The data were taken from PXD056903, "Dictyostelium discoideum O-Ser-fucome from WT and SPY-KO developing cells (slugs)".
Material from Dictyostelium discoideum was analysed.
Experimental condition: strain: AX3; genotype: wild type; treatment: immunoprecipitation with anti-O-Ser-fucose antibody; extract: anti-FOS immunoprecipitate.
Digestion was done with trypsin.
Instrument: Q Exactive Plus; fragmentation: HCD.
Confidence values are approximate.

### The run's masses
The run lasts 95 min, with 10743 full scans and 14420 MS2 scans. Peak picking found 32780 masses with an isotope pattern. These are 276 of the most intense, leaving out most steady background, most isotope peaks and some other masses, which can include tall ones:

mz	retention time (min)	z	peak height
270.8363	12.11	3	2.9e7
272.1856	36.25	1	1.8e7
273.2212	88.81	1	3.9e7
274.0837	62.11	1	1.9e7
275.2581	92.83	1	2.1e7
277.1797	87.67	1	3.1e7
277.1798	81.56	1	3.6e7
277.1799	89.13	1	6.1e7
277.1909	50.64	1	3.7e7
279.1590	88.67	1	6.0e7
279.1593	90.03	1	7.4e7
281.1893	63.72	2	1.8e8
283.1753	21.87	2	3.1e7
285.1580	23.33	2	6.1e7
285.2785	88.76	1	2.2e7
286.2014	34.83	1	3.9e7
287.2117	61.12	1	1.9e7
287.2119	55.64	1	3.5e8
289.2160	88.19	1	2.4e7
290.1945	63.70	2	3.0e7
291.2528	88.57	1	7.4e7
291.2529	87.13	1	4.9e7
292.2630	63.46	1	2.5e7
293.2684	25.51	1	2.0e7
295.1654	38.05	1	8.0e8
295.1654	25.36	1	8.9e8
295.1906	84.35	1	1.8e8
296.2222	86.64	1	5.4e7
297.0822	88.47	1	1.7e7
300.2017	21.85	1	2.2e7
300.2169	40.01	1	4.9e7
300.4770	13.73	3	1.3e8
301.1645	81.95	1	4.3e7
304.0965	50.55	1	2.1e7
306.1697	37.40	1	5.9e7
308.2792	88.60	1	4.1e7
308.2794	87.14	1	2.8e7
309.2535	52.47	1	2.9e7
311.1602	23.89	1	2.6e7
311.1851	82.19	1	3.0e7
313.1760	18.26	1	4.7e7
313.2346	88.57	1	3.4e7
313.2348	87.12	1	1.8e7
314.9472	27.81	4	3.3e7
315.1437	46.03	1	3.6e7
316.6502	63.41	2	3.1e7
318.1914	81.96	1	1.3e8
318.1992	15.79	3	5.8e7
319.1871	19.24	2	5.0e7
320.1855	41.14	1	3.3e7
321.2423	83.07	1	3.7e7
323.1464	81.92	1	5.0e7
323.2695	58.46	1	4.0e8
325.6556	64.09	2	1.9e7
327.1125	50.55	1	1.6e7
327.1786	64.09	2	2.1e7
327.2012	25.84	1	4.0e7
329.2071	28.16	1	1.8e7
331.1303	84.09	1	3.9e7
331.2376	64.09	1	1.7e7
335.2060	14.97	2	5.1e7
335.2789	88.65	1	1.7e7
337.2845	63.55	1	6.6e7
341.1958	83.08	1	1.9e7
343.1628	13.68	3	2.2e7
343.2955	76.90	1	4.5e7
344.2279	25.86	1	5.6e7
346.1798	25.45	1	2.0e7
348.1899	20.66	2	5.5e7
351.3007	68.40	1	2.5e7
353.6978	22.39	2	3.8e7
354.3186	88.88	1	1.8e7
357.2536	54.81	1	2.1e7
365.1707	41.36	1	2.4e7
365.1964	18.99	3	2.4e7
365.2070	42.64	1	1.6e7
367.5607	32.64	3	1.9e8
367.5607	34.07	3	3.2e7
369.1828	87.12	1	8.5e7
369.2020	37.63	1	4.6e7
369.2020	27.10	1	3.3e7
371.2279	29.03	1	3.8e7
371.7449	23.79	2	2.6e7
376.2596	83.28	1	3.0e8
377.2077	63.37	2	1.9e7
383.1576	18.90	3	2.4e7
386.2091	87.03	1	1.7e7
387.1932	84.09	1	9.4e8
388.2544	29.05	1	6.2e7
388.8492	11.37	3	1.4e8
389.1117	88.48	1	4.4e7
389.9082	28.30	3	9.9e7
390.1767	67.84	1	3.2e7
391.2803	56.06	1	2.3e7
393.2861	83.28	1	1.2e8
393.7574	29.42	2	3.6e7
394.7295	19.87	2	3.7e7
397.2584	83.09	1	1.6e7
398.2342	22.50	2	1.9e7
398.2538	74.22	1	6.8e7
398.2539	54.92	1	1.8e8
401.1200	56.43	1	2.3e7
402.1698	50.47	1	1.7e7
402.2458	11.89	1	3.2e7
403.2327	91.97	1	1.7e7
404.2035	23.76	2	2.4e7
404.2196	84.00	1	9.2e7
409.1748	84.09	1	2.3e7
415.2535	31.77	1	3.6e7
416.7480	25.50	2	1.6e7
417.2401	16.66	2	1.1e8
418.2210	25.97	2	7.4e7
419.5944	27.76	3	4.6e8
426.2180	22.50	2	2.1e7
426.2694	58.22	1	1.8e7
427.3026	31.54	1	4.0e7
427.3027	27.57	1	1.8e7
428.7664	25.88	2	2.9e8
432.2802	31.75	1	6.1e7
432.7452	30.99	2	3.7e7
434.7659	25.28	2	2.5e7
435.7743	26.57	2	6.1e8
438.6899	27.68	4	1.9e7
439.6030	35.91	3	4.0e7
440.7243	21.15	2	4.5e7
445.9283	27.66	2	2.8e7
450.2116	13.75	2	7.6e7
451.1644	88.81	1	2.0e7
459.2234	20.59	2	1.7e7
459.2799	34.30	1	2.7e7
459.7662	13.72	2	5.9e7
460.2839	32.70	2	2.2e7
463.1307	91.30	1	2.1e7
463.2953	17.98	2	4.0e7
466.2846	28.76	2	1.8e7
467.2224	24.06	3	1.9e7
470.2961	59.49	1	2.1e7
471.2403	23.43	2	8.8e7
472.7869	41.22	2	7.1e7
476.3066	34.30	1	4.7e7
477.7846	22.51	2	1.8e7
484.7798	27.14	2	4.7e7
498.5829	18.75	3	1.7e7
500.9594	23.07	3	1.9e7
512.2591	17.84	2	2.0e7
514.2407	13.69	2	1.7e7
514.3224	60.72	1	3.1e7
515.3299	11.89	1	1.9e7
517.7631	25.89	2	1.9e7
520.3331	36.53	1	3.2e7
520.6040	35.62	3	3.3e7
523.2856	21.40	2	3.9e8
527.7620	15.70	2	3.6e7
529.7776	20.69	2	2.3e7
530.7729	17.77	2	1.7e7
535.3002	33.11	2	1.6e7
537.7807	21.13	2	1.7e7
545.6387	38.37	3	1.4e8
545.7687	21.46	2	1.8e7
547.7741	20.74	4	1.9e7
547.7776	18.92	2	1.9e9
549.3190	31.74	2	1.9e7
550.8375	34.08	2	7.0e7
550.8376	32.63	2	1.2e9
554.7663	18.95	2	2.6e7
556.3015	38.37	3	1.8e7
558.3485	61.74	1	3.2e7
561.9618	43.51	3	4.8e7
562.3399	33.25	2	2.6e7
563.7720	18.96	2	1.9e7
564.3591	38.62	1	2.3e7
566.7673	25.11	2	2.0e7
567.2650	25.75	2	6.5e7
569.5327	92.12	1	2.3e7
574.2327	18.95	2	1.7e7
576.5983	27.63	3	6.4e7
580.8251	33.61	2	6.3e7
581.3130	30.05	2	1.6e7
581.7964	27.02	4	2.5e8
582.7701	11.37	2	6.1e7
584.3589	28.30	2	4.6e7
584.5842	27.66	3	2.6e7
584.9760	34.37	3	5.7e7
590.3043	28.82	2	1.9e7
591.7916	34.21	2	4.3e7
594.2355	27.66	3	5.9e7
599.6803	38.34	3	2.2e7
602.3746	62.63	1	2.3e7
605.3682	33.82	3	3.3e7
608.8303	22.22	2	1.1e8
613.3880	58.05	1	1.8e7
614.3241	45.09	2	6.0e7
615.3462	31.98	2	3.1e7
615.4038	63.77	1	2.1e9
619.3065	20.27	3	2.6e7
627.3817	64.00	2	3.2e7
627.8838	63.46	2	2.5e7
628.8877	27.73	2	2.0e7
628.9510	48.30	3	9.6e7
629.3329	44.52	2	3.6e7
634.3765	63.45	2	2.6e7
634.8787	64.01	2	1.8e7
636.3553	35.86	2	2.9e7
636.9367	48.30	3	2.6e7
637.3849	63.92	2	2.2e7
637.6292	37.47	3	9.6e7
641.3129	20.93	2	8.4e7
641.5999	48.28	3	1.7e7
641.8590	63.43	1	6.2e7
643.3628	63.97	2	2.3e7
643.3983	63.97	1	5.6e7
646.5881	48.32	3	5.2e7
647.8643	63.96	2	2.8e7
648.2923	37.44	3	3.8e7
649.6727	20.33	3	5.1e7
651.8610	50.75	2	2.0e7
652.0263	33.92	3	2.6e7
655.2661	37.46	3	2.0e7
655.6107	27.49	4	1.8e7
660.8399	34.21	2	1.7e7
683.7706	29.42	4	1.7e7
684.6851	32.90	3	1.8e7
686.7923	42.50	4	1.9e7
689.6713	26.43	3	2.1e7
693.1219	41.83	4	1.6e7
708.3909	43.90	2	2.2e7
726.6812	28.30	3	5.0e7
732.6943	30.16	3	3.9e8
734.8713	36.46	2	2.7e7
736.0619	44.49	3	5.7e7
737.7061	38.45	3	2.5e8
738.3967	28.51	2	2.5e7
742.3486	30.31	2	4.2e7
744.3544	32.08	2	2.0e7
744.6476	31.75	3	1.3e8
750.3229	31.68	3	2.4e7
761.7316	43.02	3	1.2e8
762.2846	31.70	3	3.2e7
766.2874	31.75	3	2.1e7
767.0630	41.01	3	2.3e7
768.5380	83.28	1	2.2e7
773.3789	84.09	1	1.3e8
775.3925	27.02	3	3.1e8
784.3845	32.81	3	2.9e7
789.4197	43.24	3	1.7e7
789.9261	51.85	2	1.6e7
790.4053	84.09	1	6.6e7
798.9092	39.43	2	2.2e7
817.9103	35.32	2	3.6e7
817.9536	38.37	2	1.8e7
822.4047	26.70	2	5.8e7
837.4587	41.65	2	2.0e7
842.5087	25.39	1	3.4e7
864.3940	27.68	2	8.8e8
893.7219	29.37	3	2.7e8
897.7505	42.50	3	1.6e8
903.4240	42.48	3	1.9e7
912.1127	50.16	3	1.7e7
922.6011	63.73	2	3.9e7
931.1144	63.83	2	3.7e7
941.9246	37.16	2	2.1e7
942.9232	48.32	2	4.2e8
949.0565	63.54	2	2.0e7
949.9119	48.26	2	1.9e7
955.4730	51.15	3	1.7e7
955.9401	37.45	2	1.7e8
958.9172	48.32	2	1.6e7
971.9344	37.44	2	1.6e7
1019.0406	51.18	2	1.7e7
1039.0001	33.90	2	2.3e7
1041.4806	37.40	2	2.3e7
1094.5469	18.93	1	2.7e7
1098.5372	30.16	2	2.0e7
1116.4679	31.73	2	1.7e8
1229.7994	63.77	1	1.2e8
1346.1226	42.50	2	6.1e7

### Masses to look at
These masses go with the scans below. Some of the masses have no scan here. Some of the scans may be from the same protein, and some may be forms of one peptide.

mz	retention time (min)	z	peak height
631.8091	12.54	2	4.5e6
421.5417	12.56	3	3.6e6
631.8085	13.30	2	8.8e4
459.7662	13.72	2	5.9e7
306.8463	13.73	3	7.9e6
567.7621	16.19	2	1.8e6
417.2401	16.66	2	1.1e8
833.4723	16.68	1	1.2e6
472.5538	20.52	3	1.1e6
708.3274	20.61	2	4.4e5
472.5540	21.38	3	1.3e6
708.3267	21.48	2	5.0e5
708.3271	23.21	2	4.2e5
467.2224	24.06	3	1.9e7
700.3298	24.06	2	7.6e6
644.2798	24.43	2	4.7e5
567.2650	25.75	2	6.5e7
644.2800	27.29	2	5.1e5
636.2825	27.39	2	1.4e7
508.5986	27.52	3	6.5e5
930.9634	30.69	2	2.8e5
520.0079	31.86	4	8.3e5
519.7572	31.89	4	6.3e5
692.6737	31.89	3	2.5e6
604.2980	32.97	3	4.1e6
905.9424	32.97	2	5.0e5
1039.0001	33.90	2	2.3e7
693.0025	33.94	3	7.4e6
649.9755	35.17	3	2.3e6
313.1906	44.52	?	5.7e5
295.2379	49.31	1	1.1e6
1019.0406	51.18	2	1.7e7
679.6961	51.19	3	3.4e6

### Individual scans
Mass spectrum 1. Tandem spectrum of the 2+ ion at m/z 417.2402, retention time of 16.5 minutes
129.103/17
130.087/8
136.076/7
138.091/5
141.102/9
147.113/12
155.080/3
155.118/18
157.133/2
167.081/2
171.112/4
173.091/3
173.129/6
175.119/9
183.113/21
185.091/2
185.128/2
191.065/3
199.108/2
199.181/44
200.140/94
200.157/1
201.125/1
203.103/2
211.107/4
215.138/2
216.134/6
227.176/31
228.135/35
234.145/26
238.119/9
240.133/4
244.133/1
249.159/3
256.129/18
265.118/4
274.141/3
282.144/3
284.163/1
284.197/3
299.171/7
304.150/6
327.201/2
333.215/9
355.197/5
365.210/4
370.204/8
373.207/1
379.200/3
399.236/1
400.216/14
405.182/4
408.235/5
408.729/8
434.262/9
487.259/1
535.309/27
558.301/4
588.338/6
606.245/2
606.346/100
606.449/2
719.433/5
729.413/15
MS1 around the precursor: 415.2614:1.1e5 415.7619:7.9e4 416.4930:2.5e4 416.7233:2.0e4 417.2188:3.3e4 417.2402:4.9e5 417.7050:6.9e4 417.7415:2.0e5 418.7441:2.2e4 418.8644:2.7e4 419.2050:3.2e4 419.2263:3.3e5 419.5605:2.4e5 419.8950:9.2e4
Peak assignments: 147.113 [y1], 234.145 [y2], 333.215 [y3], 434.262 [y4], 535.309 [y5], 606.346 [y6], 719.433 [y7], 228.135 [b2], 299.171 [b3], 400.216 [b4], 129.103 [y1-H2O], 130.087 [y1-NH3], 216.134 [y2-H2O], 588.338 [y6-H2O], 211.107 [b2-NH3], 282.144 [b3-NH3], 200.140 [a2], 408.235 [precursor-H2O^2], 408.729 [precursor-NH3^2], 155.080 [int(AT-H2O)], 157.133 [int(LA-CO)], 173.091 [int(AT)], 173.129 [int(TV-CO)], 183.113 [int(TV-H2O)], 185.091 [int(TT-H2O)], 185.128 [int(LA)], 201.125 [int(TV)], 203.103 [int(TT)], 256.129 [int(ATT-H2O)], 274.141 [int(ATT)], 373.207 [int(ATTV)]
Ranking: {"NLATTVSK": 0.99}
Protein: Nuclear pore complex protein DDB_G0274915 (DDB_G0274915, Q555D2)

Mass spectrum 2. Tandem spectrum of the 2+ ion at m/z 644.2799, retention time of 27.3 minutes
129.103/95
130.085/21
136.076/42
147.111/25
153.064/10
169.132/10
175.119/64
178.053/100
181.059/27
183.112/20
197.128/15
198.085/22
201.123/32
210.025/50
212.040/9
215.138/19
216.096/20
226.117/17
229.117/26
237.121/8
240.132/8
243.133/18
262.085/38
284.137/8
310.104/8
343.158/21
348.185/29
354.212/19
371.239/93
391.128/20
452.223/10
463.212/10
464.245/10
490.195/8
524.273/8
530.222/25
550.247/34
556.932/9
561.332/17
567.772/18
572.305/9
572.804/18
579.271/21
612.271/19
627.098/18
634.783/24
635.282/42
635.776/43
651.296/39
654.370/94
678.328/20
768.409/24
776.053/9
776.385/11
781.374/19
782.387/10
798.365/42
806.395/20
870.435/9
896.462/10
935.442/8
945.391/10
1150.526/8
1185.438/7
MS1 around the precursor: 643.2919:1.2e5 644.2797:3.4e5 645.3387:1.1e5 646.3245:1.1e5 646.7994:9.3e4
Peak assignments: 147.111 [y1], 348.185 [y3], 463.212 [y4], 550.247 [y5], 651.296 [y6], 798.365 [y7], 945.391 [y8], 530.222 [y9^2], 229.117 [b2], 343.158 [b3], 490.195 [b4], 129.103 [y1-H2O], 130.085 [y1-NH3], 201.123 [a2], 635.282 [precursor-H2O^2]
Ranking: {"LDNM[Oxidation]FTSDSNK": 0.99}
Protein: Nuclear pore complex protein DDB_G0274915 (DDB_G0274915, Q555D2)
Probable second peptide in the scan: M[Oxidation]NEQNPWPVR (2+, m/z 643.80): 175.119 [y1], 262.085 [b2], 371.239 [y3], 391.128 [b3], 654.370 [y5], 768.409 [y6]

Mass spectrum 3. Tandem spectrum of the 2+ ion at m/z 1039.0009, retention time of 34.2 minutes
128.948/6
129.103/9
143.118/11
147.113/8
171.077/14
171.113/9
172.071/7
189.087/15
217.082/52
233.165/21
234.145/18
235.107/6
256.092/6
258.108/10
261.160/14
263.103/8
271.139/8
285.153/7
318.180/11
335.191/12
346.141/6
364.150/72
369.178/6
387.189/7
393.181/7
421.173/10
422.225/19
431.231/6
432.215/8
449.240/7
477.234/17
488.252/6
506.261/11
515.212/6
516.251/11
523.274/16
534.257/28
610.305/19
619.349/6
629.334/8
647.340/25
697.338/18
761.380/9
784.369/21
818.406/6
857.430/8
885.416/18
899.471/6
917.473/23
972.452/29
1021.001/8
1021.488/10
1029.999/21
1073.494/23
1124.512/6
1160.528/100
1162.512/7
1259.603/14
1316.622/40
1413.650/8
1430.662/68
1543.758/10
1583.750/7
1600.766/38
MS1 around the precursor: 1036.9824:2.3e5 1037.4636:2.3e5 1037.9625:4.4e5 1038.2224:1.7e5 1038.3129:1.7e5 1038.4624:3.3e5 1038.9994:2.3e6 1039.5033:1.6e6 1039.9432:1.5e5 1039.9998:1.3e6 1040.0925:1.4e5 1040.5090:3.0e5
Peak assignments: 147.113 [y1], 234.145 [y2], 335.191 [y3], 422.225 [y4], 523.274 [y5], 610.305 [y6], 697.338 [y7], 784.369 [y8], 885.416 [y9], 972.452 [y10], 1073.494 [y11], 1160.528 [y12], 1259.603 [y13], 1316.622 [y14], 1430.662 [y15], 1543.758 [y16], 1600.766 [y17], 857.430 [y18^2], 217.082 [b2], 364.150 [b3], 477.234 [b4], 534.257 [b5], 647.340 [b6], 761.380 [b7], 818.406 [b8], 917.473 [b9], 129.103 [y1-H2O], 1583.750 [y17-NH3], 346.141 [b3-H2O], 516.251 [b5-H2O], 629.334 [b6-H2O], 899.471 [b9-H2O], 189.087 [a2], 449.240 [a4], 506.261 [a5], 619.349 [a6], 1029.999 [precursor-H2O^2], 143.118 [int(IG-CO)], 171.113 [int(IG)], 172.071 [int(NG)], 233.165 [int(FI-CO)], 235.107 [int(DF-CO)], 261.160 [int(FI)], 263.103 [int(DF)], 271.139 [int(NGV)], 318.180 [int(FIG)]
Ranking: {"TDFIGINGVSTSTSSSTSTSK": 0.99}
Protein: Nuclear pore complex protein DDB_G0274915 (DDB_G0274915, Q555D2)

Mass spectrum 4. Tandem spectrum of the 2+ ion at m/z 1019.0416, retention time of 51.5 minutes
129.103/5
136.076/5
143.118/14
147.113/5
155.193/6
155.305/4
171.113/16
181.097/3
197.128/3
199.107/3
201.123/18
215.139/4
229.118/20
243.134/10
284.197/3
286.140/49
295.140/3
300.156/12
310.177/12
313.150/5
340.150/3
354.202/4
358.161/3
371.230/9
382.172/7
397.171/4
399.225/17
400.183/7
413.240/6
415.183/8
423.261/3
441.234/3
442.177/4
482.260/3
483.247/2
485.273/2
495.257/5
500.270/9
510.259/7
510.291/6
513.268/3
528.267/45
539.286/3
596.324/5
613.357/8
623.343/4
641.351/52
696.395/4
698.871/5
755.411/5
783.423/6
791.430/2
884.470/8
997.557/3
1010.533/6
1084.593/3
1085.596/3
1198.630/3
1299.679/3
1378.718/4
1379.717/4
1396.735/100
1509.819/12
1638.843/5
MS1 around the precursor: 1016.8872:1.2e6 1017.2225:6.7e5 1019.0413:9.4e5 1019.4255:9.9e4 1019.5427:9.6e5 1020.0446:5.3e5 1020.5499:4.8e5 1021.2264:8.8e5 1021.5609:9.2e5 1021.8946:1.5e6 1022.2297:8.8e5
Peak assignments: 147.113 [y1], 310.177 [y2], 423.261 [y3], 510.291 [y4], 696.395 [y6], 783.423 [y7], 884.470 [y8], 997.557 [y9], 1084.593 [y10], 1198.630 [y11], 1299.679 [y12], 1396.735 [y13], 698.871 [y13^2], 1509.819 [y14], 755.411 [y14^2], 1638.843 [y15], 229.118 [b2], 286.140 [b3], 399.225 [b4], 528.267 [b5], 641.351 [b6], 129.103 [y1-H2O], 1378.718 [y13-H2O], 1379.717 [y13-NH3], 510.259 [b5-H2O], 623.343 [b6-H2O], 201.123 [a2], 371.230 [a4], 500.270 [a5], 613.357 [a6], 1010.533 [precursor-NH3^2], 143.118 [int(LG-CO)], 171.113 [int(LG)], 181.097 [int(PT-H2O)], 197.128 [int(IT-H2O)], 199.107 [int(PT)], 215.139 [int(IT)], 243.134 [int(LE)], 284.197 [int(LGL)], 295.140 [int(PTN-H2O)], 300.156 [int(GLE)], 313.150 [int(PTN)], 400.183 [int(PTNS)], 413.240 [int(LGLE)], 441.234 [int(EIPT)], 513.268 [int(PTNSI)], 136.076 [immonium Y], 1085.596 [y10 isotope]
Ranking: {"DLGLEIPTNSITSSVSLYK": 0.99}
Protein: Nuclear pore complex protein DDB_G0274915 (DDB_G0274915, Q555D2)

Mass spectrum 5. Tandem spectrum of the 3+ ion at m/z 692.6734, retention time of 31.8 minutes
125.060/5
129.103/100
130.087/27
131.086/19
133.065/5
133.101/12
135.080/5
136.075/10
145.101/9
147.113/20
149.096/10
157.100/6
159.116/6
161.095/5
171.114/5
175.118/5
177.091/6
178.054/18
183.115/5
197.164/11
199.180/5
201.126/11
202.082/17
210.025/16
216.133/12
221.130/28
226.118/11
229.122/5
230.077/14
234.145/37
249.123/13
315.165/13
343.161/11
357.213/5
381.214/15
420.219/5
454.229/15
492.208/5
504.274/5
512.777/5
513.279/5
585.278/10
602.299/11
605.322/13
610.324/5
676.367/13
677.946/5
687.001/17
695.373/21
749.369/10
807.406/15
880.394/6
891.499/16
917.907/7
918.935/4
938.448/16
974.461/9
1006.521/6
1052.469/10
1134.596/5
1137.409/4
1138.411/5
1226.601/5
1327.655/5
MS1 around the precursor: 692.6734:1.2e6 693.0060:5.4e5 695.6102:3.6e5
Peak assignments: 147.113 [y1], 234.145 [y2], 381.214 [y3], 695.373 [y6], 512.777 [y9^2], 1226.601 [y11], 1327.655 [y12], 917.907 [y16^2], 974.461 [y17^2], 357.213 [b3], 602.299 [b5], 749.369 [b6], 1052.469 [b9], 129.103 [y1-H2O], 130.087 [y1-NH3], 216.133 [y2-H2O], 1006.521 [y9-H2O], 454.229 [b4-NH3], 585.278 [b5-NH3], 687.001 [precursor-NH3^3], 315.165 [int(SNL)], 343.161 [int(LDN)], 513.279 [y9^2 isotope]
Ranking: {"KLDNMFTSDSNKSNLFSK": 0.99}
Protein: Nuclear pore complex protein DDB_G0274915 (DDB_G0274915, Q555D2)

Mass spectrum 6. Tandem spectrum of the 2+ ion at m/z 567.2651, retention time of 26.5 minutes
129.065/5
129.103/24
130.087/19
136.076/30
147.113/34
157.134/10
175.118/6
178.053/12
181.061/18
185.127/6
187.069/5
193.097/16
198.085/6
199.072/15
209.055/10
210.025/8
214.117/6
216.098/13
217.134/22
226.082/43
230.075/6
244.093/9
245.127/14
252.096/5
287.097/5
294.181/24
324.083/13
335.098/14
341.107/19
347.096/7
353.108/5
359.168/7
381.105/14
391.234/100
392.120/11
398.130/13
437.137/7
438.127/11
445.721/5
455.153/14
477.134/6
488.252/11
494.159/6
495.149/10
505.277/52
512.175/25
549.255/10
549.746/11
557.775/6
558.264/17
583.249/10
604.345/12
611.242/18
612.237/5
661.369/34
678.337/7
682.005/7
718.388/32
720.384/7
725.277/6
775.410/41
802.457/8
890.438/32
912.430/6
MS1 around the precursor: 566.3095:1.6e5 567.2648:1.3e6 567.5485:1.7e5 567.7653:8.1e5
Peak assignments: 147.113 [y1], 294.181 [y2], 391.234 [y3], 505.277 [y4], 604.345 [y5], 661.369 [y6], 718.388 [y7], 775.410 [y8], 890.438 [y9], 445.721 [y9^2], 244.093 [b2], 129.103 [y1-H2O], 130.087 [y1-NH3], 488.252 [y4-NH3], 226.082 [b2-H2O], 341.107 [b3-H2O], 398.130 [b4-H2O], 455.153 [b5-H2O], 512.175 [b6-H2O], 611.242 [b7-H2O], 216.098 [a2], 558.264 [precursor-H2O^2], 214.117 [int(VN)], 217.134 [int(PF-CO)], 230.075 [int(ND)], 245.127 [int(PF)], 287.097 [int(NDG)]
Ranking: {"ENDGGGVNPFK": 0.99}
Protein: Nuclear pore complex protein DDB_G0274915 (DDB_G0274915, Q555D2)

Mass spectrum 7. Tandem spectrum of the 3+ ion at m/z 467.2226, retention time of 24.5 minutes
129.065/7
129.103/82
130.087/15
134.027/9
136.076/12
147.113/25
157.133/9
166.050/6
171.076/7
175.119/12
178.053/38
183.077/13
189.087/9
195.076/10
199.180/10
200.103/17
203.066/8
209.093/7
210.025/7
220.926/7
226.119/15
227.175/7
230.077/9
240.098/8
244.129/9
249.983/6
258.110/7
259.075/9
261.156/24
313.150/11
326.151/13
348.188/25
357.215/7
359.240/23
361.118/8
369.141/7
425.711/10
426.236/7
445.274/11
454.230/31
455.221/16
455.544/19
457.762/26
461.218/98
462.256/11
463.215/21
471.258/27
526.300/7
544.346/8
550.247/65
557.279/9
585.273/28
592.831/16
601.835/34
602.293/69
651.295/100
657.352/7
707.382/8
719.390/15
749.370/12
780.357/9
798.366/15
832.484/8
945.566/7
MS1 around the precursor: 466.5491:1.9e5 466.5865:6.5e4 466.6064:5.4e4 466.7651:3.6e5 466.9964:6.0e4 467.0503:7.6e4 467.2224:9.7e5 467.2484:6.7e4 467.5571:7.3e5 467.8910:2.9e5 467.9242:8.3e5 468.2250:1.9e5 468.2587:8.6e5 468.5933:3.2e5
Relative to scan 5, this peptide measures about 676.35 Da lighter. Recurring here: that scan's b3, b5, b6 and y1. Moved by the same mass: that scan's y11 to 550.247 (y5 here), y12 to 651.295 (y6 here).
Peak assignments: 147.113 [y1], 261.156 [y2], 348.188 [y3], 463.215 [y4], 550.247 [y5], 651.295 [y6], 326.151 [y6^2], 798.366 [y7], 357.215 [b3], 471.258 [b4], 602.293 [b5], 749.370 [b6], 425.711 [b7^2], 129.103 [y1-H2O], 130.087 [y1-NH3], 244.129 [y2-NH3], 780.357 [y7-H2O], 454.230 [b4-NH3], 585.273 [b5-NH3], 461.218 [precursor-H2O^3], 171.076 [int(TS-H2O)], 189.087 [int(TS)], 203.066 [int(SD)], 230.077 [int(DN)], 361.118 [int(DNM)]
Ranking: {"KLDNMFTSDSNK": 0.99}
Protein: Nuclear pore complex protein DDB_G0274915 (DDB_G0274915, Q555D2)

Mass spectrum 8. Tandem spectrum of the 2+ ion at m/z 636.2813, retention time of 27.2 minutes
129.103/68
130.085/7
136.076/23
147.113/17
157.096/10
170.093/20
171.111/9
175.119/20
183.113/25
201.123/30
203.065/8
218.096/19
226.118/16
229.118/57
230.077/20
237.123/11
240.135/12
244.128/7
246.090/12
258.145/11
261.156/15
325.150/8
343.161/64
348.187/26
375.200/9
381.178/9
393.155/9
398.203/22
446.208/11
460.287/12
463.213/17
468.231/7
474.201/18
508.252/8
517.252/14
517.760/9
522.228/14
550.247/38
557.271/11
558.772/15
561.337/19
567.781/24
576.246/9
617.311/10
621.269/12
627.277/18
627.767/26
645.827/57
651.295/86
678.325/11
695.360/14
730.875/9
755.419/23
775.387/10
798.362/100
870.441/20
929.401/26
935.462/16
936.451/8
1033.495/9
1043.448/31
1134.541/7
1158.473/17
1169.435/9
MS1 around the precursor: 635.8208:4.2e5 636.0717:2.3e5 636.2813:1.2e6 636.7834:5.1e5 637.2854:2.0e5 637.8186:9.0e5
Compared with scan 2, this peptide measures about 16.00 Da lighter. Shared peaks include scan 2's b2, b3, y1, y3, y4, y5, y6 and y7. Moved by the same mass, divided by the ion's charge: scan 2's b4 to 474.201, y8 to 929.401, y9^2 to 522.228.
Peak assignments: 147.113 [y1], 261.156 [y2], 348.187 [y3], 463.213 [y4], 550.247 [y5], 651.295 [y6], 798.362 [y7], 929.401 [y8], 1043.448 [y9], 522.228 [y9^2], 1158.473 [y10], 229.118 [b2], 343.161 [b3], 474.201 [b4], 621.269 [b5], 129.103 [y1-H2O], 130.085 [y1-NH3], 244.128 [y2-NH3], 325.150 [b3-H2O], 201.123 [a2], 446.208 [a4], 627.277 [precursor-H2O^2], 627.767 [precursor-NH3^2], 203.065 [int(SD)], 218.096 [int(NM-CO)], 230.077 [int(DN)], 246.090 [int(NM)]
Ranking: {"LDNMFTSDSNK": 0.99}
Protein: Nuclear pore complex protein DDB_G0274915 (DDB_G0274915, Q555D2)

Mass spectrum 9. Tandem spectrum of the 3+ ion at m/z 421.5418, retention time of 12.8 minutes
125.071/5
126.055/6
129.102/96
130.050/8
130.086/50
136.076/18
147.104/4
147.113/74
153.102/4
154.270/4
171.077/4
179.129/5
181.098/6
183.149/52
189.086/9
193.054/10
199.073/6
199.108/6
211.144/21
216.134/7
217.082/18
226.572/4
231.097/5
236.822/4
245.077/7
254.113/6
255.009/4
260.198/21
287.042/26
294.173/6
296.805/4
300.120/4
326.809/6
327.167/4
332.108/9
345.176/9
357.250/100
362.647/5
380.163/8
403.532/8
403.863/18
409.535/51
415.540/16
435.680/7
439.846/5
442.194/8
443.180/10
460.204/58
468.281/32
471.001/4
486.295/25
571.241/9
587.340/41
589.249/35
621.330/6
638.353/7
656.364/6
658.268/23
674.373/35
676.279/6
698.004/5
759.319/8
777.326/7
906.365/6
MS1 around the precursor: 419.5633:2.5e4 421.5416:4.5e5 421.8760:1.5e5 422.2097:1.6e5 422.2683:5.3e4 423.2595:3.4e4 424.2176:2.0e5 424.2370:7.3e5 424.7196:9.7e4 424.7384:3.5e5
Peak assignments: 147.113 [y1], 260.198 [y2], 357.250 [y3], 179.129 [y3^2], 486.295 [y4], 587.340 [y5], 294.173 [y5^2], 674.373 [y6], 216.134 [b2], 345.176 [b3], 460.204 [b4], 589.249 [b5], 676.279 [b6], 777.326 [b7], 906.365 [b8], 129.102 [y1-H2O], 130.086 [y1-NH3], 468.281 [y4-H2O], 656.364 [y6-H2O], 199.108 [b2-NH3], 327.167 [b3-H2O], 442.194 [b4-H2O], 443.180 [b4-NH3], 571.241 [b5-H2O], 658.268 [b6-H2O], 759.319 [b7-H2O], 380.163 [b7-H2O^2], 415.540 [precursor-H2O^3], 171.077 [int(ST-H2O)], 183.149 [int(PI-CO)], 189.086 [int(ST)], 199.073 [int(SE-H2O)], 211.144 [int(PI)], 217.082 [int(SE)], 231.097 [int(TE)], 245.077 [int(ED)], 332.108 [int(SED)]
Ranking: {"KSEDESTEPIK": 0.99}
Protein: Nuclear pore complex protein DDB_G0274915 (DDB_G0274915, Q555D2)

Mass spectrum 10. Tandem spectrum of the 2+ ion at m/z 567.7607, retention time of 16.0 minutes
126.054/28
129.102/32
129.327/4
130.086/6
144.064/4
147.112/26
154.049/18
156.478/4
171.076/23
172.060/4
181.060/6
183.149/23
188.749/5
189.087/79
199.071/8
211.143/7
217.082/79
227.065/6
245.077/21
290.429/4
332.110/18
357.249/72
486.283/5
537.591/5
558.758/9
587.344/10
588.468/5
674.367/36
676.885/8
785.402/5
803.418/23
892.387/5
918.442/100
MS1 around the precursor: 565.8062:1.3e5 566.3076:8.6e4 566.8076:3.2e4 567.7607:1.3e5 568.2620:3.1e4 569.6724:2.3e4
Relative to scan 9, this peptide measures about 128.10 Da lighter. The peaks in common include scan 9's y1, y3, y4, y5 and y6. Shifted by that mass: that scan's b3 to 217.082 (b2 here), b4 to 332.110 (b3 here).
Peak assignments: 147.112 [y1], 357.249 [y3], 486.283 [y4], 587.344 [y5], 674.367 [y6], 803.418 [y7], 918.442 [y8], 217.082 [b2], 332.110 [b3], 129.102 [y1-H2O], 130.086 [y1-NH3], 785.402 [y7-H2O], 199.071 [b2-H2O], 189.087 [a2], 558.758 [precursor-H2O^2], 183.149 [int(PI-CO)], 211.143 [int(PI)], 227.065 [int(ED-H2O)], 245.077 [int(ED)]
Ranking: {"SEDESTEPIK": 0.99}
Protein: Nuclear pore complex protein DDB_G0274915 (DDB_G0274915, Q555D2)

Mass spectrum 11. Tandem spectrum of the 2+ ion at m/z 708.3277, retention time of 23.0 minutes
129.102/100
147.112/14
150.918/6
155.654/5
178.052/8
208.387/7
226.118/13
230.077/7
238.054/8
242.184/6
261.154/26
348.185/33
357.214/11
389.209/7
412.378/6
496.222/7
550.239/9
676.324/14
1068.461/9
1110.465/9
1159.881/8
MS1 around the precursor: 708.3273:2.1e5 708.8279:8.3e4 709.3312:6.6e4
Relative to scan 7, the neutral mass is about 15.99 Da heavier. The peaks in common include scan 7's b3, y1, y2, y3 and y5.
Peak assignments: 147.112 [y1], 261.154 [y2], 348.185 [y3], 550.239 [y5], 242.184 [b2], 357.214 [b3], 1068.461 [b9], 129.102 [y1-H2O], 1110.465 [y10-CH4SO], 676.324 [precursor-CH4SO^2]
Ranking: {"KLDNM[Oxidation]FTSDSNK": 0.99}
Protein: Nuclear pore complex protein DDB_G0274915 (DDB_G0274915, Q555D2)

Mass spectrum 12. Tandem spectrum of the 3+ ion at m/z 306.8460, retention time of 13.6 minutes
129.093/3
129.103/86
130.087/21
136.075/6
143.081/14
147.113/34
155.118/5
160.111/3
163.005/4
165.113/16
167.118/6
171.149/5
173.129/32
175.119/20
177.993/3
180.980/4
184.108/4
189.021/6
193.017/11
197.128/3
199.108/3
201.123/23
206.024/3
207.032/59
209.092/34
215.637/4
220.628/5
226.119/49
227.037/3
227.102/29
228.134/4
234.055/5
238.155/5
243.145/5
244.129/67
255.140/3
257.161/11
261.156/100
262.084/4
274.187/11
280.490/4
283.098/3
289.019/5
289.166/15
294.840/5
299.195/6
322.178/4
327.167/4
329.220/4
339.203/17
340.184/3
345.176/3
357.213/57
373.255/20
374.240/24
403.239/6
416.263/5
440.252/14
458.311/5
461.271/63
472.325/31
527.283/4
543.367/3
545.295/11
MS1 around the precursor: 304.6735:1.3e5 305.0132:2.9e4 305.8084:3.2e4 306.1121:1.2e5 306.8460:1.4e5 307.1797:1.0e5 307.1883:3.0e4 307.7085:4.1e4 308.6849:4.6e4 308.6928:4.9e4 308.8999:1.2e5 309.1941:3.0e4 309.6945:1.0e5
Peak assignments: 147.113 [y1], 261.156 [y2], 374.240 [y3], 461.271 [y4], 244.129 [b2], 357.213 [b3], 545.295 [b5], 129.103 [y1-H2O], 130.087 [y1-NH3], 243.145 [y2-H2O], 226.119 [b2-H2O], 227.102 [b2-NH3], 339.203 [b3-H2O], 340.184 [b3-NH3], 440.252 [b4-H2O], 220.628 [b4-H2O^2], 527.283 [b5-H2O], 329.220 [a3], 173.129 [int(SI-CO)], 201.123 [int(SI)], 228.134 [int(IN)]
Ranking: {"KDITSINK": 0.99}
Protein: Nuclear pore complex protein DDB_G0274915 (DDB_G0274915, Q555D2)

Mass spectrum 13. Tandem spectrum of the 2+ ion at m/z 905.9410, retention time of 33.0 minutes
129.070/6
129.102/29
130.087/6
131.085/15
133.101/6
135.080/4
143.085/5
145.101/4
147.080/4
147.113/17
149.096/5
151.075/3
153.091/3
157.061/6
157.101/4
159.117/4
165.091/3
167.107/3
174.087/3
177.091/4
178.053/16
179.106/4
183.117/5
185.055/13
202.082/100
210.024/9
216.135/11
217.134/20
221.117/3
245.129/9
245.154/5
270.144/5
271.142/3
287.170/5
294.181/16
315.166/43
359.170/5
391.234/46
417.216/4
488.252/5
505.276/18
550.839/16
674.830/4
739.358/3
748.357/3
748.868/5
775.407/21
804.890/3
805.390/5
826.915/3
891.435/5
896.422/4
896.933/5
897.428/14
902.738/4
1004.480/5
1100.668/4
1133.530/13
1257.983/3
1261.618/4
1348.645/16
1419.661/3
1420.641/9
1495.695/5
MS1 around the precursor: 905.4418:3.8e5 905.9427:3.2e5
Peak assignments: 147.113 [y1], 294.181 [y2], 391.234 [y3], 505.276 [y4], 775.407 [y8], 1004.480 [y10], 1133.530 [y11], 1261.618 [y12], 1348.645 [y13], 674.830 [y13^2], 748.357 [y14^2], 202.082 [b2], 315.166 [b3], 1419.661 [b14], 129.102 [y1-H2O], 130.087 [y1-NH3], 488.252 [y4-NH3], 739.358 [y14-H2O^2], 185.055 [b2-NH3], 174.087 [a2], 287.170 [a3], 896.933 [precursor-NH3^2], 216.135 [int(SK)], 217.134 [int(PF-CO)], 245.129 [int(PF)], 271.142 [int(GVN)], 359.170 [int(NPF)], 897.428 [precursor-NH3^2 isotope]
Ranking: {"SNLFSKENDGGGVNPFK with an M+1 precursor": 0.99}
Protein: Nuclear pore complex protein DDB_G0274915 (DDB_G0274915, Q555D2)

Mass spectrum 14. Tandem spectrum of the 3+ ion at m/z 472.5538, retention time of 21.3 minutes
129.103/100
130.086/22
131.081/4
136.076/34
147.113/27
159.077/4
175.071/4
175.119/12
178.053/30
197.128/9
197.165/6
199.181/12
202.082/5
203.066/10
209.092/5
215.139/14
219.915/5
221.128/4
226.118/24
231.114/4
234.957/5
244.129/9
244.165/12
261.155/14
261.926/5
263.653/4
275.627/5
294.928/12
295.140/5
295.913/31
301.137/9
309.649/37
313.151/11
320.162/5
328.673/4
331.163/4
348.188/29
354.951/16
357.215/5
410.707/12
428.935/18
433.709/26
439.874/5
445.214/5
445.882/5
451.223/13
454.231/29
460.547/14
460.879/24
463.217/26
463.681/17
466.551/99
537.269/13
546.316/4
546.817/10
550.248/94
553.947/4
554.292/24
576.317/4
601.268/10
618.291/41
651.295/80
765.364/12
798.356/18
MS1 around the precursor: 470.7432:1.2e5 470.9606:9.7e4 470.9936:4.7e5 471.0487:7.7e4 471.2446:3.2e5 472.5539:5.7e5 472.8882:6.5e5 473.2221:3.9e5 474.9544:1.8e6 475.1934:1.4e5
The same neutral mass as scan 11, at another charge, but 2 min earlier. Shared peaks include scan 11's b3, y1, y2, y3 and y5.
Peak assignments: 147.113 [y1], 261.155 [y2], 131.081 [y2^2], 348.188 [y3], 463.217 [y4], 550.248 [y5], 275.627 [y5^2], 651.295 [y6], 798.356 [y7], 357.215 [b3], 618.291 [b5], 309.649 [b5^2], 765.364 [b6], 433.709 [b7^2], 129.103 [y1-H2O], 130.086 [y1-NH3], 244.129 [y2-NH3], 331.163 [y3-NH3], 454.231 [b4-NH3], 554.292 [b5-CH4SO], 601.268 [b5-NH3], 301.137 [b5-NH3^2], 451.223 [precursor-CH4SO^3], 466.551 [precursor-H2O^3], 175.071 [int(SD-CO)], 202.082 [int(SN)], 203.066 [int(SD)]
Ranking: {"KLDNM[Oxidation]FTSDSNK": 0.99}
Protein: Nuclear pore complex protein DDB_G0274915 (DDB_G0274915, Q555D2)

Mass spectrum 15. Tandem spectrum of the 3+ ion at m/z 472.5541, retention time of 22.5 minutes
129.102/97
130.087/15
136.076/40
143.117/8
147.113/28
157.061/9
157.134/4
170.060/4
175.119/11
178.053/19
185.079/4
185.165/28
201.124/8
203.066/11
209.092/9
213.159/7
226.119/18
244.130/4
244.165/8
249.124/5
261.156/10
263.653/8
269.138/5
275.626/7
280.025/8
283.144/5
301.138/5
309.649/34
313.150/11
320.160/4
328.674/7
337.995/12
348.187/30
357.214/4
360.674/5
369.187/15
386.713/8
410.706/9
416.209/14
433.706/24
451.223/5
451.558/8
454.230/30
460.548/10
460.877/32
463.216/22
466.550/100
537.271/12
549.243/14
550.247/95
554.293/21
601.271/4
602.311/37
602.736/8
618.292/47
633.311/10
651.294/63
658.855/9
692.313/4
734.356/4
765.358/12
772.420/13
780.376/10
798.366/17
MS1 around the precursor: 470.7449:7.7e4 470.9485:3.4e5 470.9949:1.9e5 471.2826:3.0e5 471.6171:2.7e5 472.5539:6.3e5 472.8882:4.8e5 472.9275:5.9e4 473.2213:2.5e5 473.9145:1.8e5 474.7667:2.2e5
The same neutral mass as scan 11, in a different charge state. Recurring here: scan 11's b3, y1, y2, y3 and y5.
Peak assignments: 147.113 [y1], 261.156 [y2], 348.187 [y3], 463.216 [y4], 550.247 [y5], 275.626 [y5^2], 651.294 [y6], 798.366 [y7], 357.214 [b3], 618.292 [b5], 309.649 [b5^2], 765.358 [b6], 433.706 [b7^2], 129.102 [y1-H2O], 130.087 [y1-NH3], 244.130 [y2-NH3], 454.230 [b4-NH3], 554.293 [b5-CH4SO], 601.271 [b5-NH3], 301.138 [b5-NH3^2], 451.223 [precursor-CH4SO^3], 466.550 [precursor-H2O^3], 203.066 [int(SD)], 249.124 [int(FT)]
Ranking: {"KLDNM[Oxidation]FTSDSNK": 0.99}
Protein: Nuclear pore complex protein DDB_G0274915 (DDB_G0274915, Q555D2)

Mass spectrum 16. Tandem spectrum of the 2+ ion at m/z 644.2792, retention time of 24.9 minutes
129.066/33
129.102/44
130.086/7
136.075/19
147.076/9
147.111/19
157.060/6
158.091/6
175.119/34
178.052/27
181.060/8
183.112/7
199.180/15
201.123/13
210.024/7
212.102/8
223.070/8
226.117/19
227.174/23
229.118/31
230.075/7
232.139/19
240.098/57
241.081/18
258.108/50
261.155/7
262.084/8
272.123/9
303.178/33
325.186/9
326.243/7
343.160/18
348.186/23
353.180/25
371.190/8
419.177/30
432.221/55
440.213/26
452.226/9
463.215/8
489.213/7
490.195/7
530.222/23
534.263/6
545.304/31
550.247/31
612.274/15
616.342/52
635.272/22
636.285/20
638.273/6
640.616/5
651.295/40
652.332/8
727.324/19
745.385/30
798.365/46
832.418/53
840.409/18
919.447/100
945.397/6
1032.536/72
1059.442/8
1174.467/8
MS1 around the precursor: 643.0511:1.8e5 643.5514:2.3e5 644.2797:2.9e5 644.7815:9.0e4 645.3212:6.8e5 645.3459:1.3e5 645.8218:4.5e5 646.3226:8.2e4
Same precursor as scan 2, but 2 min earlier. The peaks in common include that scan's y1, y3, y4, y5, y6, y7, y8 and y9^2.
Peak assignments: 147.111 [y1], 261.155 [y2], 348.186 [y3], 463.215 [y4], 550.247 [y5], 651.295 [y6], 798.365 [y7], 945.397 [y8], 1059.442 [y9], 530.222 [y9^2], 1174.467 [y10], 229.118 [b2], 343.160 [b3], 490.195 [b4], 129.102 [y1-H2O], 130.086 [y1-NH3], 201.123 [a2], 635.272 [precursor-H2O^2]
Ranking: {"LDNM[Oxidation]FTSDSNK": 0.99}
Protein: Nuclear pore complex protein DDB_G0274915 (DDB_G0274915, Q555D2)

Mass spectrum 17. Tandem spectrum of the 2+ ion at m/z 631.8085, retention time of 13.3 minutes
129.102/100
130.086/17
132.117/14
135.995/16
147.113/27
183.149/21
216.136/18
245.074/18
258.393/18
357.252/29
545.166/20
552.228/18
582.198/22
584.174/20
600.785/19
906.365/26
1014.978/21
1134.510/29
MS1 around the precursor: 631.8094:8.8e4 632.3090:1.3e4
The same neutral mass as scan 9, at another charge. Shared peaks include that scan's b2, b8, y1 and y3.
Peak assignments: 147.113 [y1], 357.252 [y3], 1134.510 [y10], 216.136 [b2], 906.365 [b8], 129.102 [y1-H2O], 130.086 [y1-NH3]
Ranking: {"KSEDESTEPIK": 0.90}
Protein: Nuclear pore complex protein DDB_G0274915 (DDB_G0274915, Q555D2)

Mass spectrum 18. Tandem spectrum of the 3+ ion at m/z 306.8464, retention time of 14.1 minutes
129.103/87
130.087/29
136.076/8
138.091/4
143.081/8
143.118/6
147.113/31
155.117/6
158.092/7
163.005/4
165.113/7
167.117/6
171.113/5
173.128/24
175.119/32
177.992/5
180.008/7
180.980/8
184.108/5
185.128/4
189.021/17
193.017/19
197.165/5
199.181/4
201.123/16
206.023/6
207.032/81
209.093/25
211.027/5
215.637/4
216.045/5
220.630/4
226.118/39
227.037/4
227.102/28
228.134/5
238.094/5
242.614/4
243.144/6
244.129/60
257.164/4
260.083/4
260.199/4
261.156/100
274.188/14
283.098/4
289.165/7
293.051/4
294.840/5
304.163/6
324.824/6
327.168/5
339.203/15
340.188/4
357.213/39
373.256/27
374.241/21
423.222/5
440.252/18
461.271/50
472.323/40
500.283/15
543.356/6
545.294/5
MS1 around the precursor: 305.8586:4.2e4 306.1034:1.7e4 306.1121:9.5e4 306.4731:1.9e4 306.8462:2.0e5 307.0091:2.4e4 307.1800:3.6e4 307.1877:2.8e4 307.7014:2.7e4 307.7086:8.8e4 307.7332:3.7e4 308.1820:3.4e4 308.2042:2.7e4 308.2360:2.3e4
Same precursor as scan 12. The peaks in common include that scan's b2, b3, b5, y1, y2, y3 and y4.
Peak assignments: 147.113 [y1], 261.156 [y2], 374.241 [y3], 461.271 [y4], 244.129 [b2], 357.213 [b3], 545.294 [b5], 129.103 [y1-H2O], 130.087 [y1-NH3], 243.144 [y2-H2O], 226.118 [b2-H2O], 227.102 [b2-NH3], 339.203 [b3-H2O], 340.188 [b3-NH3], 440.252 [b4-H2O], 220.630 [b4-H2O^2], 173.128 [int(SI-CO)], 201.123 [int(SI)], 228.134 [int(IN)]
Ranking: {"KDITSINK": 0.99}
Protein: Nuclear pore complex protein DDB_G0274915 (DDB_G0274915, Q555D2)

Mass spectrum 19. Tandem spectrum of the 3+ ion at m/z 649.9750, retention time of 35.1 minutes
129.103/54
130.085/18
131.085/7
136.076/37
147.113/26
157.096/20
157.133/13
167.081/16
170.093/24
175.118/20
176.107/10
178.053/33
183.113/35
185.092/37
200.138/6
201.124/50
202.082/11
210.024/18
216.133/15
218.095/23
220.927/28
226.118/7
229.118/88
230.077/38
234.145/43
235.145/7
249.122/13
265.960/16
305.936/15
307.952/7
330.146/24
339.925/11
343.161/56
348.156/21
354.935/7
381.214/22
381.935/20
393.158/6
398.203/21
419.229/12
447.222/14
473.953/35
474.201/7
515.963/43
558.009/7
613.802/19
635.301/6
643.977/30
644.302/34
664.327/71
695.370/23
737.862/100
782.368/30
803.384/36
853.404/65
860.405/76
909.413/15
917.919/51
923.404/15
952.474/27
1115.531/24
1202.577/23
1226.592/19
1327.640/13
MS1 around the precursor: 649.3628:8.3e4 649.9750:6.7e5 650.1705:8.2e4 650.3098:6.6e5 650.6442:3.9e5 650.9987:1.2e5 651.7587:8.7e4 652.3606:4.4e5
Against scan 5, the neutral mass is about 128.10 Da lighter. Recurring here: scan 5's y1, y2, y3, y6, y11, y12 and y16^2. Moved by the same mass: that scan's b3 to 229.118 (b2 here), b5 to 474.201 (b4 here).
Peak assignments: 147.113 [y1], 234.145 [y2], 381.214 [y3], 695.370 [y6], 1226.592 [y11], 613.802 [y11^2], 1327.640 [y12], 664.327 [y12^2], 737.862 [y13^2], 803.384 [y14^2], 860.405 [y15^2], 917.919 [y16^2], 229.118 [b2], 343.161 [b3], 474.201 [b4], 129.103 [y1-H2O], 130.085 [y1-NH3], 216.133 [y2-H2O], 909.413 [y16-NH3^2], 201.124 [a2], 643.977 [precursor-H2O^3], 644.302 [precursor-NH3^3], 202.082 [int(SN)], 230.077 [int(DN)], 249.122 [int(FT)], 393.158 [int(NMF)]
Ranking: {"LDNMFTSDSNKSNLFSK": 0.99}
Protein: Nuclear pore complex protein DDB_G0274915 (DDB_G0274915, Q555D2)

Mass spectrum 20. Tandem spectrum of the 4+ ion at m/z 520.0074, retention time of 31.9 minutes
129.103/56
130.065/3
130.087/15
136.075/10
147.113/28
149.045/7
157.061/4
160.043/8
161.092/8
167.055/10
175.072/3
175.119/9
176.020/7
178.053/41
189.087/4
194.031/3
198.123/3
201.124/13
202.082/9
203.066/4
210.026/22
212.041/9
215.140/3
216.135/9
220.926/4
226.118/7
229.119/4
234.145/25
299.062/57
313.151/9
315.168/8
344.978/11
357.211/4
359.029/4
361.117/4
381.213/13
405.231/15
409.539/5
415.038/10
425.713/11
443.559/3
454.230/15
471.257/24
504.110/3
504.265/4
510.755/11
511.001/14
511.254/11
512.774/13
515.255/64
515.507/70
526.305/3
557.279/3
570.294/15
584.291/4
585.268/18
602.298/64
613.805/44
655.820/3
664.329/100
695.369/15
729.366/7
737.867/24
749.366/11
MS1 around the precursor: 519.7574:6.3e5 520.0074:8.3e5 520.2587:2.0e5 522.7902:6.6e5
Peak assignments: 147.113 [y1], 234.145 [y2], 381.213 [y3], 695.369 [y6], 512.774 [y9^2], 570.294 [y10^2], 613.805 [y11^2], 409.539 [y11^3], 664.329 [y12^2], 737.867 [y13^2], 357.211 [b3], 471.257 [b4], 602.298 [b5], 749.366 [b6], 425.713 [b7^2], 129.103 [y1-H2O], 130.087 [y1-NH3], 216.135 [y2-H2O], 504.265 [y9-NH3^2], 655.820 [y12-NH3^2], 454.230 [b4-NH3], 584.291 [b5-H2O], 585.268 [b5-NH3], 515.255 [precursor-H2O^4], 515.507 [precursor-NH3^4], 161.092 [int(TS-CO)], 175.072 [int(SD-CO)], 189.087 [int(TS)], 201.124 [int(LD-CO)], 202.082 [int(SN)], 203.066 [int(SD)], 229.119 [int(LD)], 315.168 [int(SNL)], 361.117 [int(DNM)]
Ranking: {"KLDNMFTSDSNKSNLFSK with an M+1 precursor": 0.99}
Protein: Nuclear pore complex protein DDB_G0274915 (DDB_G0274915, Q555D2)

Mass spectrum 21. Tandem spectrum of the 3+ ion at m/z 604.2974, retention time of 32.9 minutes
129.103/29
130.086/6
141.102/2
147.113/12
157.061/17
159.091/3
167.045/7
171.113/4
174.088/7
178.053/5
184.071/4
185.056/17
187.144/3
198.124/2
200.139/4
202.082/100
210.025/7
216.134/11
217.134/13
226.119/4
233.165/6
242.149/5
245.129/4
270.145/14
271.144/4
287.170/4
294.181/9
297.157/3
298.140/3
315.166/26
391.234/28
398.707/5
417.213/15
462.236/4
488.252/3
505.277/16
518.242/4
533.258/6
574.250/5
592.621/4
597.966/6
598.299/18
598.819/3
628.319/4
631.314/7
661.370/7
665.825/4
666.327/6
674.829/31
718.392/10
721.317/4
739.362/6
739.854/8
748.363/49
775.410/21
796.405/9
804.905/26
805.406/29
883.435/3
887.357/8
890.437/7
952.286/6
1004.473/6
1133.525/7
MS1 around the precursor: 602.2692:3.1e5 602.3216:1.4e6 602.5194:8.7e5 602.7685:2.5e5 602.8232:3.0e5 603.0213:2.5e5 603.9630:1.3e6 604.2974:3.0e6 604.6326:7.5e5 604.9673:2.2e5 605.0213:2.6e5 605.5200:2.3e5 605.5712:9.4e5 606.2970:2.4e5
Peak assignments: 147.113 [y1], 294.181 [y2], 391.234 [y3], 505.277 [y4], 661.370 [y6], 718.392 [y7], 775.410 [y8], 890.437 [y9], 1004.473 [y10], 1133.525 [y11], 631.314 [y12^2], 674.829 [y13^2], 748.363 [y14^2], 804.905 [y15^2], 202.082 [b2], 315.166 [b3], 462.236 [b4], 518.242 [b9^2], 129.103 [y1-H2O], 130.086 [y1-NH3], 488.252 [y4-NH3], 665.825 [y13-H2O^2], 739.362 [y14-H2O^2], 739.854 [y14-NH3^2], 184.071 [b2-H2O], 185.056 [b2-NH3], 297.157 [b3-H2O], 298.140 [b3-NH3], 174.088 [a2], 287.170 [a3], 597.966 [precursor-H2O^3], 198.124 [int(SK-H2O)], 216.134 [int(SK)], 217.134 [int(PF-CO)], 245.129 [int(PF)], 598.299 [precursor-H2O^3 isotope], 666.327 [y13-H2O^2 isotope], 805.406 [y15^2 isotope]
Ranking: {"SNLFSKENDGGGVNPFK with an M+1 precursor": 0.99}
Protein: Nuclear pore complex protein DDB_G0274915 (DDB_G0274915, Q555D2)

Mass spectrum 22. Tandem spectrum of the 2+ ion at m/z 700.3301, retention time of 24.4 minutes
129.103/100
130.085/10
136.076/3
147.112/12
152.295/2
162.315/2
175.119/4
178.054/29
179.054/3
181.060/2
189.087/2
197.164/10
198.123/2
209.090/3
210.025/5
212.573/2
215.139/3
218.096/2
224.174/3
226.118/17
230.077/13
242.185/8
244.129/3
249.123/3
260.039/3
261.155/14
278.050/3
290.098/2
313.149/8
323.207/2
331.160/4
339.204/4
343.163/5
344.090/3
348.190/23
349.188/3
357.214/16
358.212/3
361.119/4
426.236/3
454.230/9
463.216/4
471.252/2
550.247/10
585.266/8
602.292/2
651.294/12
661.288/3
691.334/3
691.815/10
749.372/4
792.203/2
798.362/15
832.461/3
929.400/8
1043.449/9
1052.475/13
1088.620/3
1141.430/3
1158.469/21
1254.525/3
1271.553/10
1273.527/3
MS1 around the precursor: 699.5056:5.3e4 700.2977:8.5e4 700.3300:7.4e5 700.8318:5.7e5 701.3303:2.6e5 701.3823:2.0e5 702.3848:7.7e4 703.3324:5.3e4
The same neutral mass as scan 7, at another charge and at about the same time. Recurring here: scan 7's b6, y1, y2, y3, y4, y5, y6 and y7.
Peak assignments: 147.112 [y1], 261.155 [y2], 348.190 [y3], 463.216 [y4], 550.247 [y5], 651.294 [y6], 798.362 [y7], 929.400 [y8], 1043.449 [y9], 1158.469 [y10], 1271.553 [y11], 242.185 [b2], 357.214 [b3], 471.252 [b4], 602.292 [b5], 749.372 [b6], 1052.475 [b9], 129.103 [y1-H2O], 130.085 [y1-NH3], 244.129 [y2-NH3], 331.160 [y3-NH3], 1141.430 [y10-NH3], 1254.525 [y11-NH3], 224.174 [b2-H2O], 339.204 [b3-H2O], 454.230 [b4-NH3], 585.266 [b5-NH3], 691.334 [precursor-H2O^2], 691.815 [precursor-NH3^2], 189.087 [int(TS)], 230.077 [int(DN)], 249.123 [int(FT)], 290.098 [int(SDS)], 343.163 [int(LDN)], 361.119 [int(DNM)]
Ranking: {"KLDNMFTSDSNK": 0.99}
Protein: Nuclear pore complex protein DDB_G0274915 (DDB_G0274915, Q555D2)

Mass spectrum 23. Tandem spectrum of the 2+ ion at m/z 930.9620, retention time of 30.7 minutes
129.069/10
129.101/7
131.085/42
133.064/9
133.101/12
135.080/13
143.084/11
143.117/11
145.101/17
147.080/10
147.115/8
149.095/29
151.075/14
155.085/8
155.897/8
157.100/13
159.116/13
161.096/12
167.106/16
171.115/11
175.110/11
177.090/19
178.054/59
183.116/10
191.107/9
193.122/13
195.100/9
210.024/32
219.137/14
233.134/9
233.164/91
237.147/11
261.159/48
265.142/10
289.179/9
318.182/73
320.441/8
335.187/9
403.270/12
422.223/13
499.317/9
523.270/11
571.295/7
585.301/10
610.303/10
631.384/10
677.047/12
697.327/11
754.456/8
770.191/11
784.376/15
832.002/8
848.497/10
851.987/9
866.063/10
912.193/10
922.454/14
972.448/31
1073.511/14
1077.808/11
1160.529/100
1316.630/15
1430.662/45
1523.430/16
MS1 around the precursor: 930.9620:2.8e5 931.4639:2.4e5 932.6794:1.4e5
Against scan 3, this peptide measures about 216.08 Da lighter. The peaks in common include that scan's y6, y7, y8, y10, y11, y12, y14 and y15. Moved by the same mass: scan 3's b4 to 261.159 (b2 here), b5 to 318.182 (b3 here).
Peak assignments: 147.115 [y1], 335.187 [y3], 422.223 [y4], 523.270 [y5], 610.303 [y6], 697.327 [y7], 784.376 [y8], 972.448 [y10], 1073.511 [y11], 1160.529 [y12], 1316.630 [y14], 1430.662 [y15], 261.159 [b2], 318.182 [b3], 129.101 [y1-H2O], 585.301 [b6-NH3], 233.164 [a2], 922.454 [precursor-NH3^2], 143.117 [int(IG-CO)], 171.115 [int(IG)]
Ranking: {"FIGINGVSTSTSSSTSTSK": 0.99}
Protein: Nuclear pore complex protein DDB_G0274915 (DDB_G0274915, Q555D2)

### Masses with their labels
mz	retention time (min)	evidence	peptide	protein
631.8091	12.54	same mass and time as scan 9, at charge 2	KSEDESTEPIK	DDB_G0274915
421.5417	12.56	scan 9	KSEDESTEPIK	DDB_G0274915
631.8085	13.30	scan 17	KSEDESTEPIK	DDB_G0274915
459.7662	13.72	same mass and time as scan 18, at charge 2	KDITSINK	DDB_G0274915
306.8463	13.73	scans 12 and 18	KDITSINK	DDB_G0274915
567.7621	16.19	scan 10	SEDESTEPIK	DDB_G0274915
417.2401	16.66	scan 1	NLATTVSK	DDB_G0274915
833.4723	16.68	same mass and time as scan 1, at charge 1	NLATTVSK	DDB_G0274915
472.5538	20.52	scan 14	KLDNM[Oxidation]FTSDSNK	DDB_G0274915
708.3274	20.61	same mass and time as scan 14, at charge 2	KLDNM[Oxidation]FTSDSNK	DDB_G0274915
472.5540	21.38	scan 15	KLDNM[Oxidation]FTSDSNK	DDB_G0274915
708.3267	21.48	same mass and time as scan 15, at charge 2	KLDNM[Oxidation]FTSDSNK	DDB_G0274915
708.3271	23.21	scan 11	KLDNM[Oxidation]FTSDSNK	DDB_G0274915
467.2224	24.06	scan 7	KLDNMFTSDSNK	DDB_G0274915
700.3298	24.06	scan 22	KLDNMFTSDSNK	DDB_G0274915
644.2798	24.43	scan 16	LDNM[Oxidation]FTSDSNK	DDB_G0274915
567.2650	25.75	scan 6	ENDGGGVNPFK	DDB_G0274915
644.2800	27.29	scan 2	LDNM[Oxidation]FTSDSNK	DDB_G0274915
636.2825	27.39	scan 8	LDNMFTSDSNK	DDB_G0274915
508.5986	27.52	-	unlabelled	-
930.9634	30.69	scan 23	FIGINGVSTSTSSSTSTSK	DDB_G0274915
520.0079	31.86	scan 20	KLDNMFTSDSNKSNLFSK with an M+1 precursor	DDB_G0274915
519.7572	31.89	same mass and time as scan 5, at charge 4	KLDNMFTSDSNKSNLFSK	DDB_G0274915
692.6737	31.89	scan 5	KLDNMFTSDSNKSNLFSK	DDB_G0274915
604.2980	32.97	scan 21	SNLFSKENDGGGVNPFK with an M+1 precursor	DDB_G0274915
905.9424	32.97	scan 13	SNLFSKENDGGGVNPFK with an M+1 precursor	DDB_G0274915
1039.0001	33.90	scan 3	TDFIGINGVSTSTSSSTSTSK	DDB_G0274915
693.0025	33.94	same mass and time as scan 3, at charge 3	TDFIGINGVSTSTSSSTSTSK	DDB_G0274915
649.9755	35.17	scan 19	LDNMFTSDSNKSNLFSK	DDB_G0274915
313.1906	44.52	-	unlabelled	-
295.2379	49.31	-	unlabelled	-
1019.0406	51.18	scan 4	DLGLEIPTNSITSSVSLYK	DDB_G0274915
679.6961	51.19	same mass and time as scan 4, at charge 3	DLGLEIPTNSITSSVSLYK	DDB_G0274915

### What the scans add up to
- Scans 1, 2, 3, 4, 5, 6, 7, 8, 9, 10, 11, 12, 13, 14, 15, 16, 17, 18, 19, 20, 21, 22 and 23: 13 peptides of Nuclear pore complex protein DDB_G0274915 (DDB_G0274915, Q555D2). These scans cover residues 460-478, 484-494, 612-669 and 676-683 of its 1839 residues.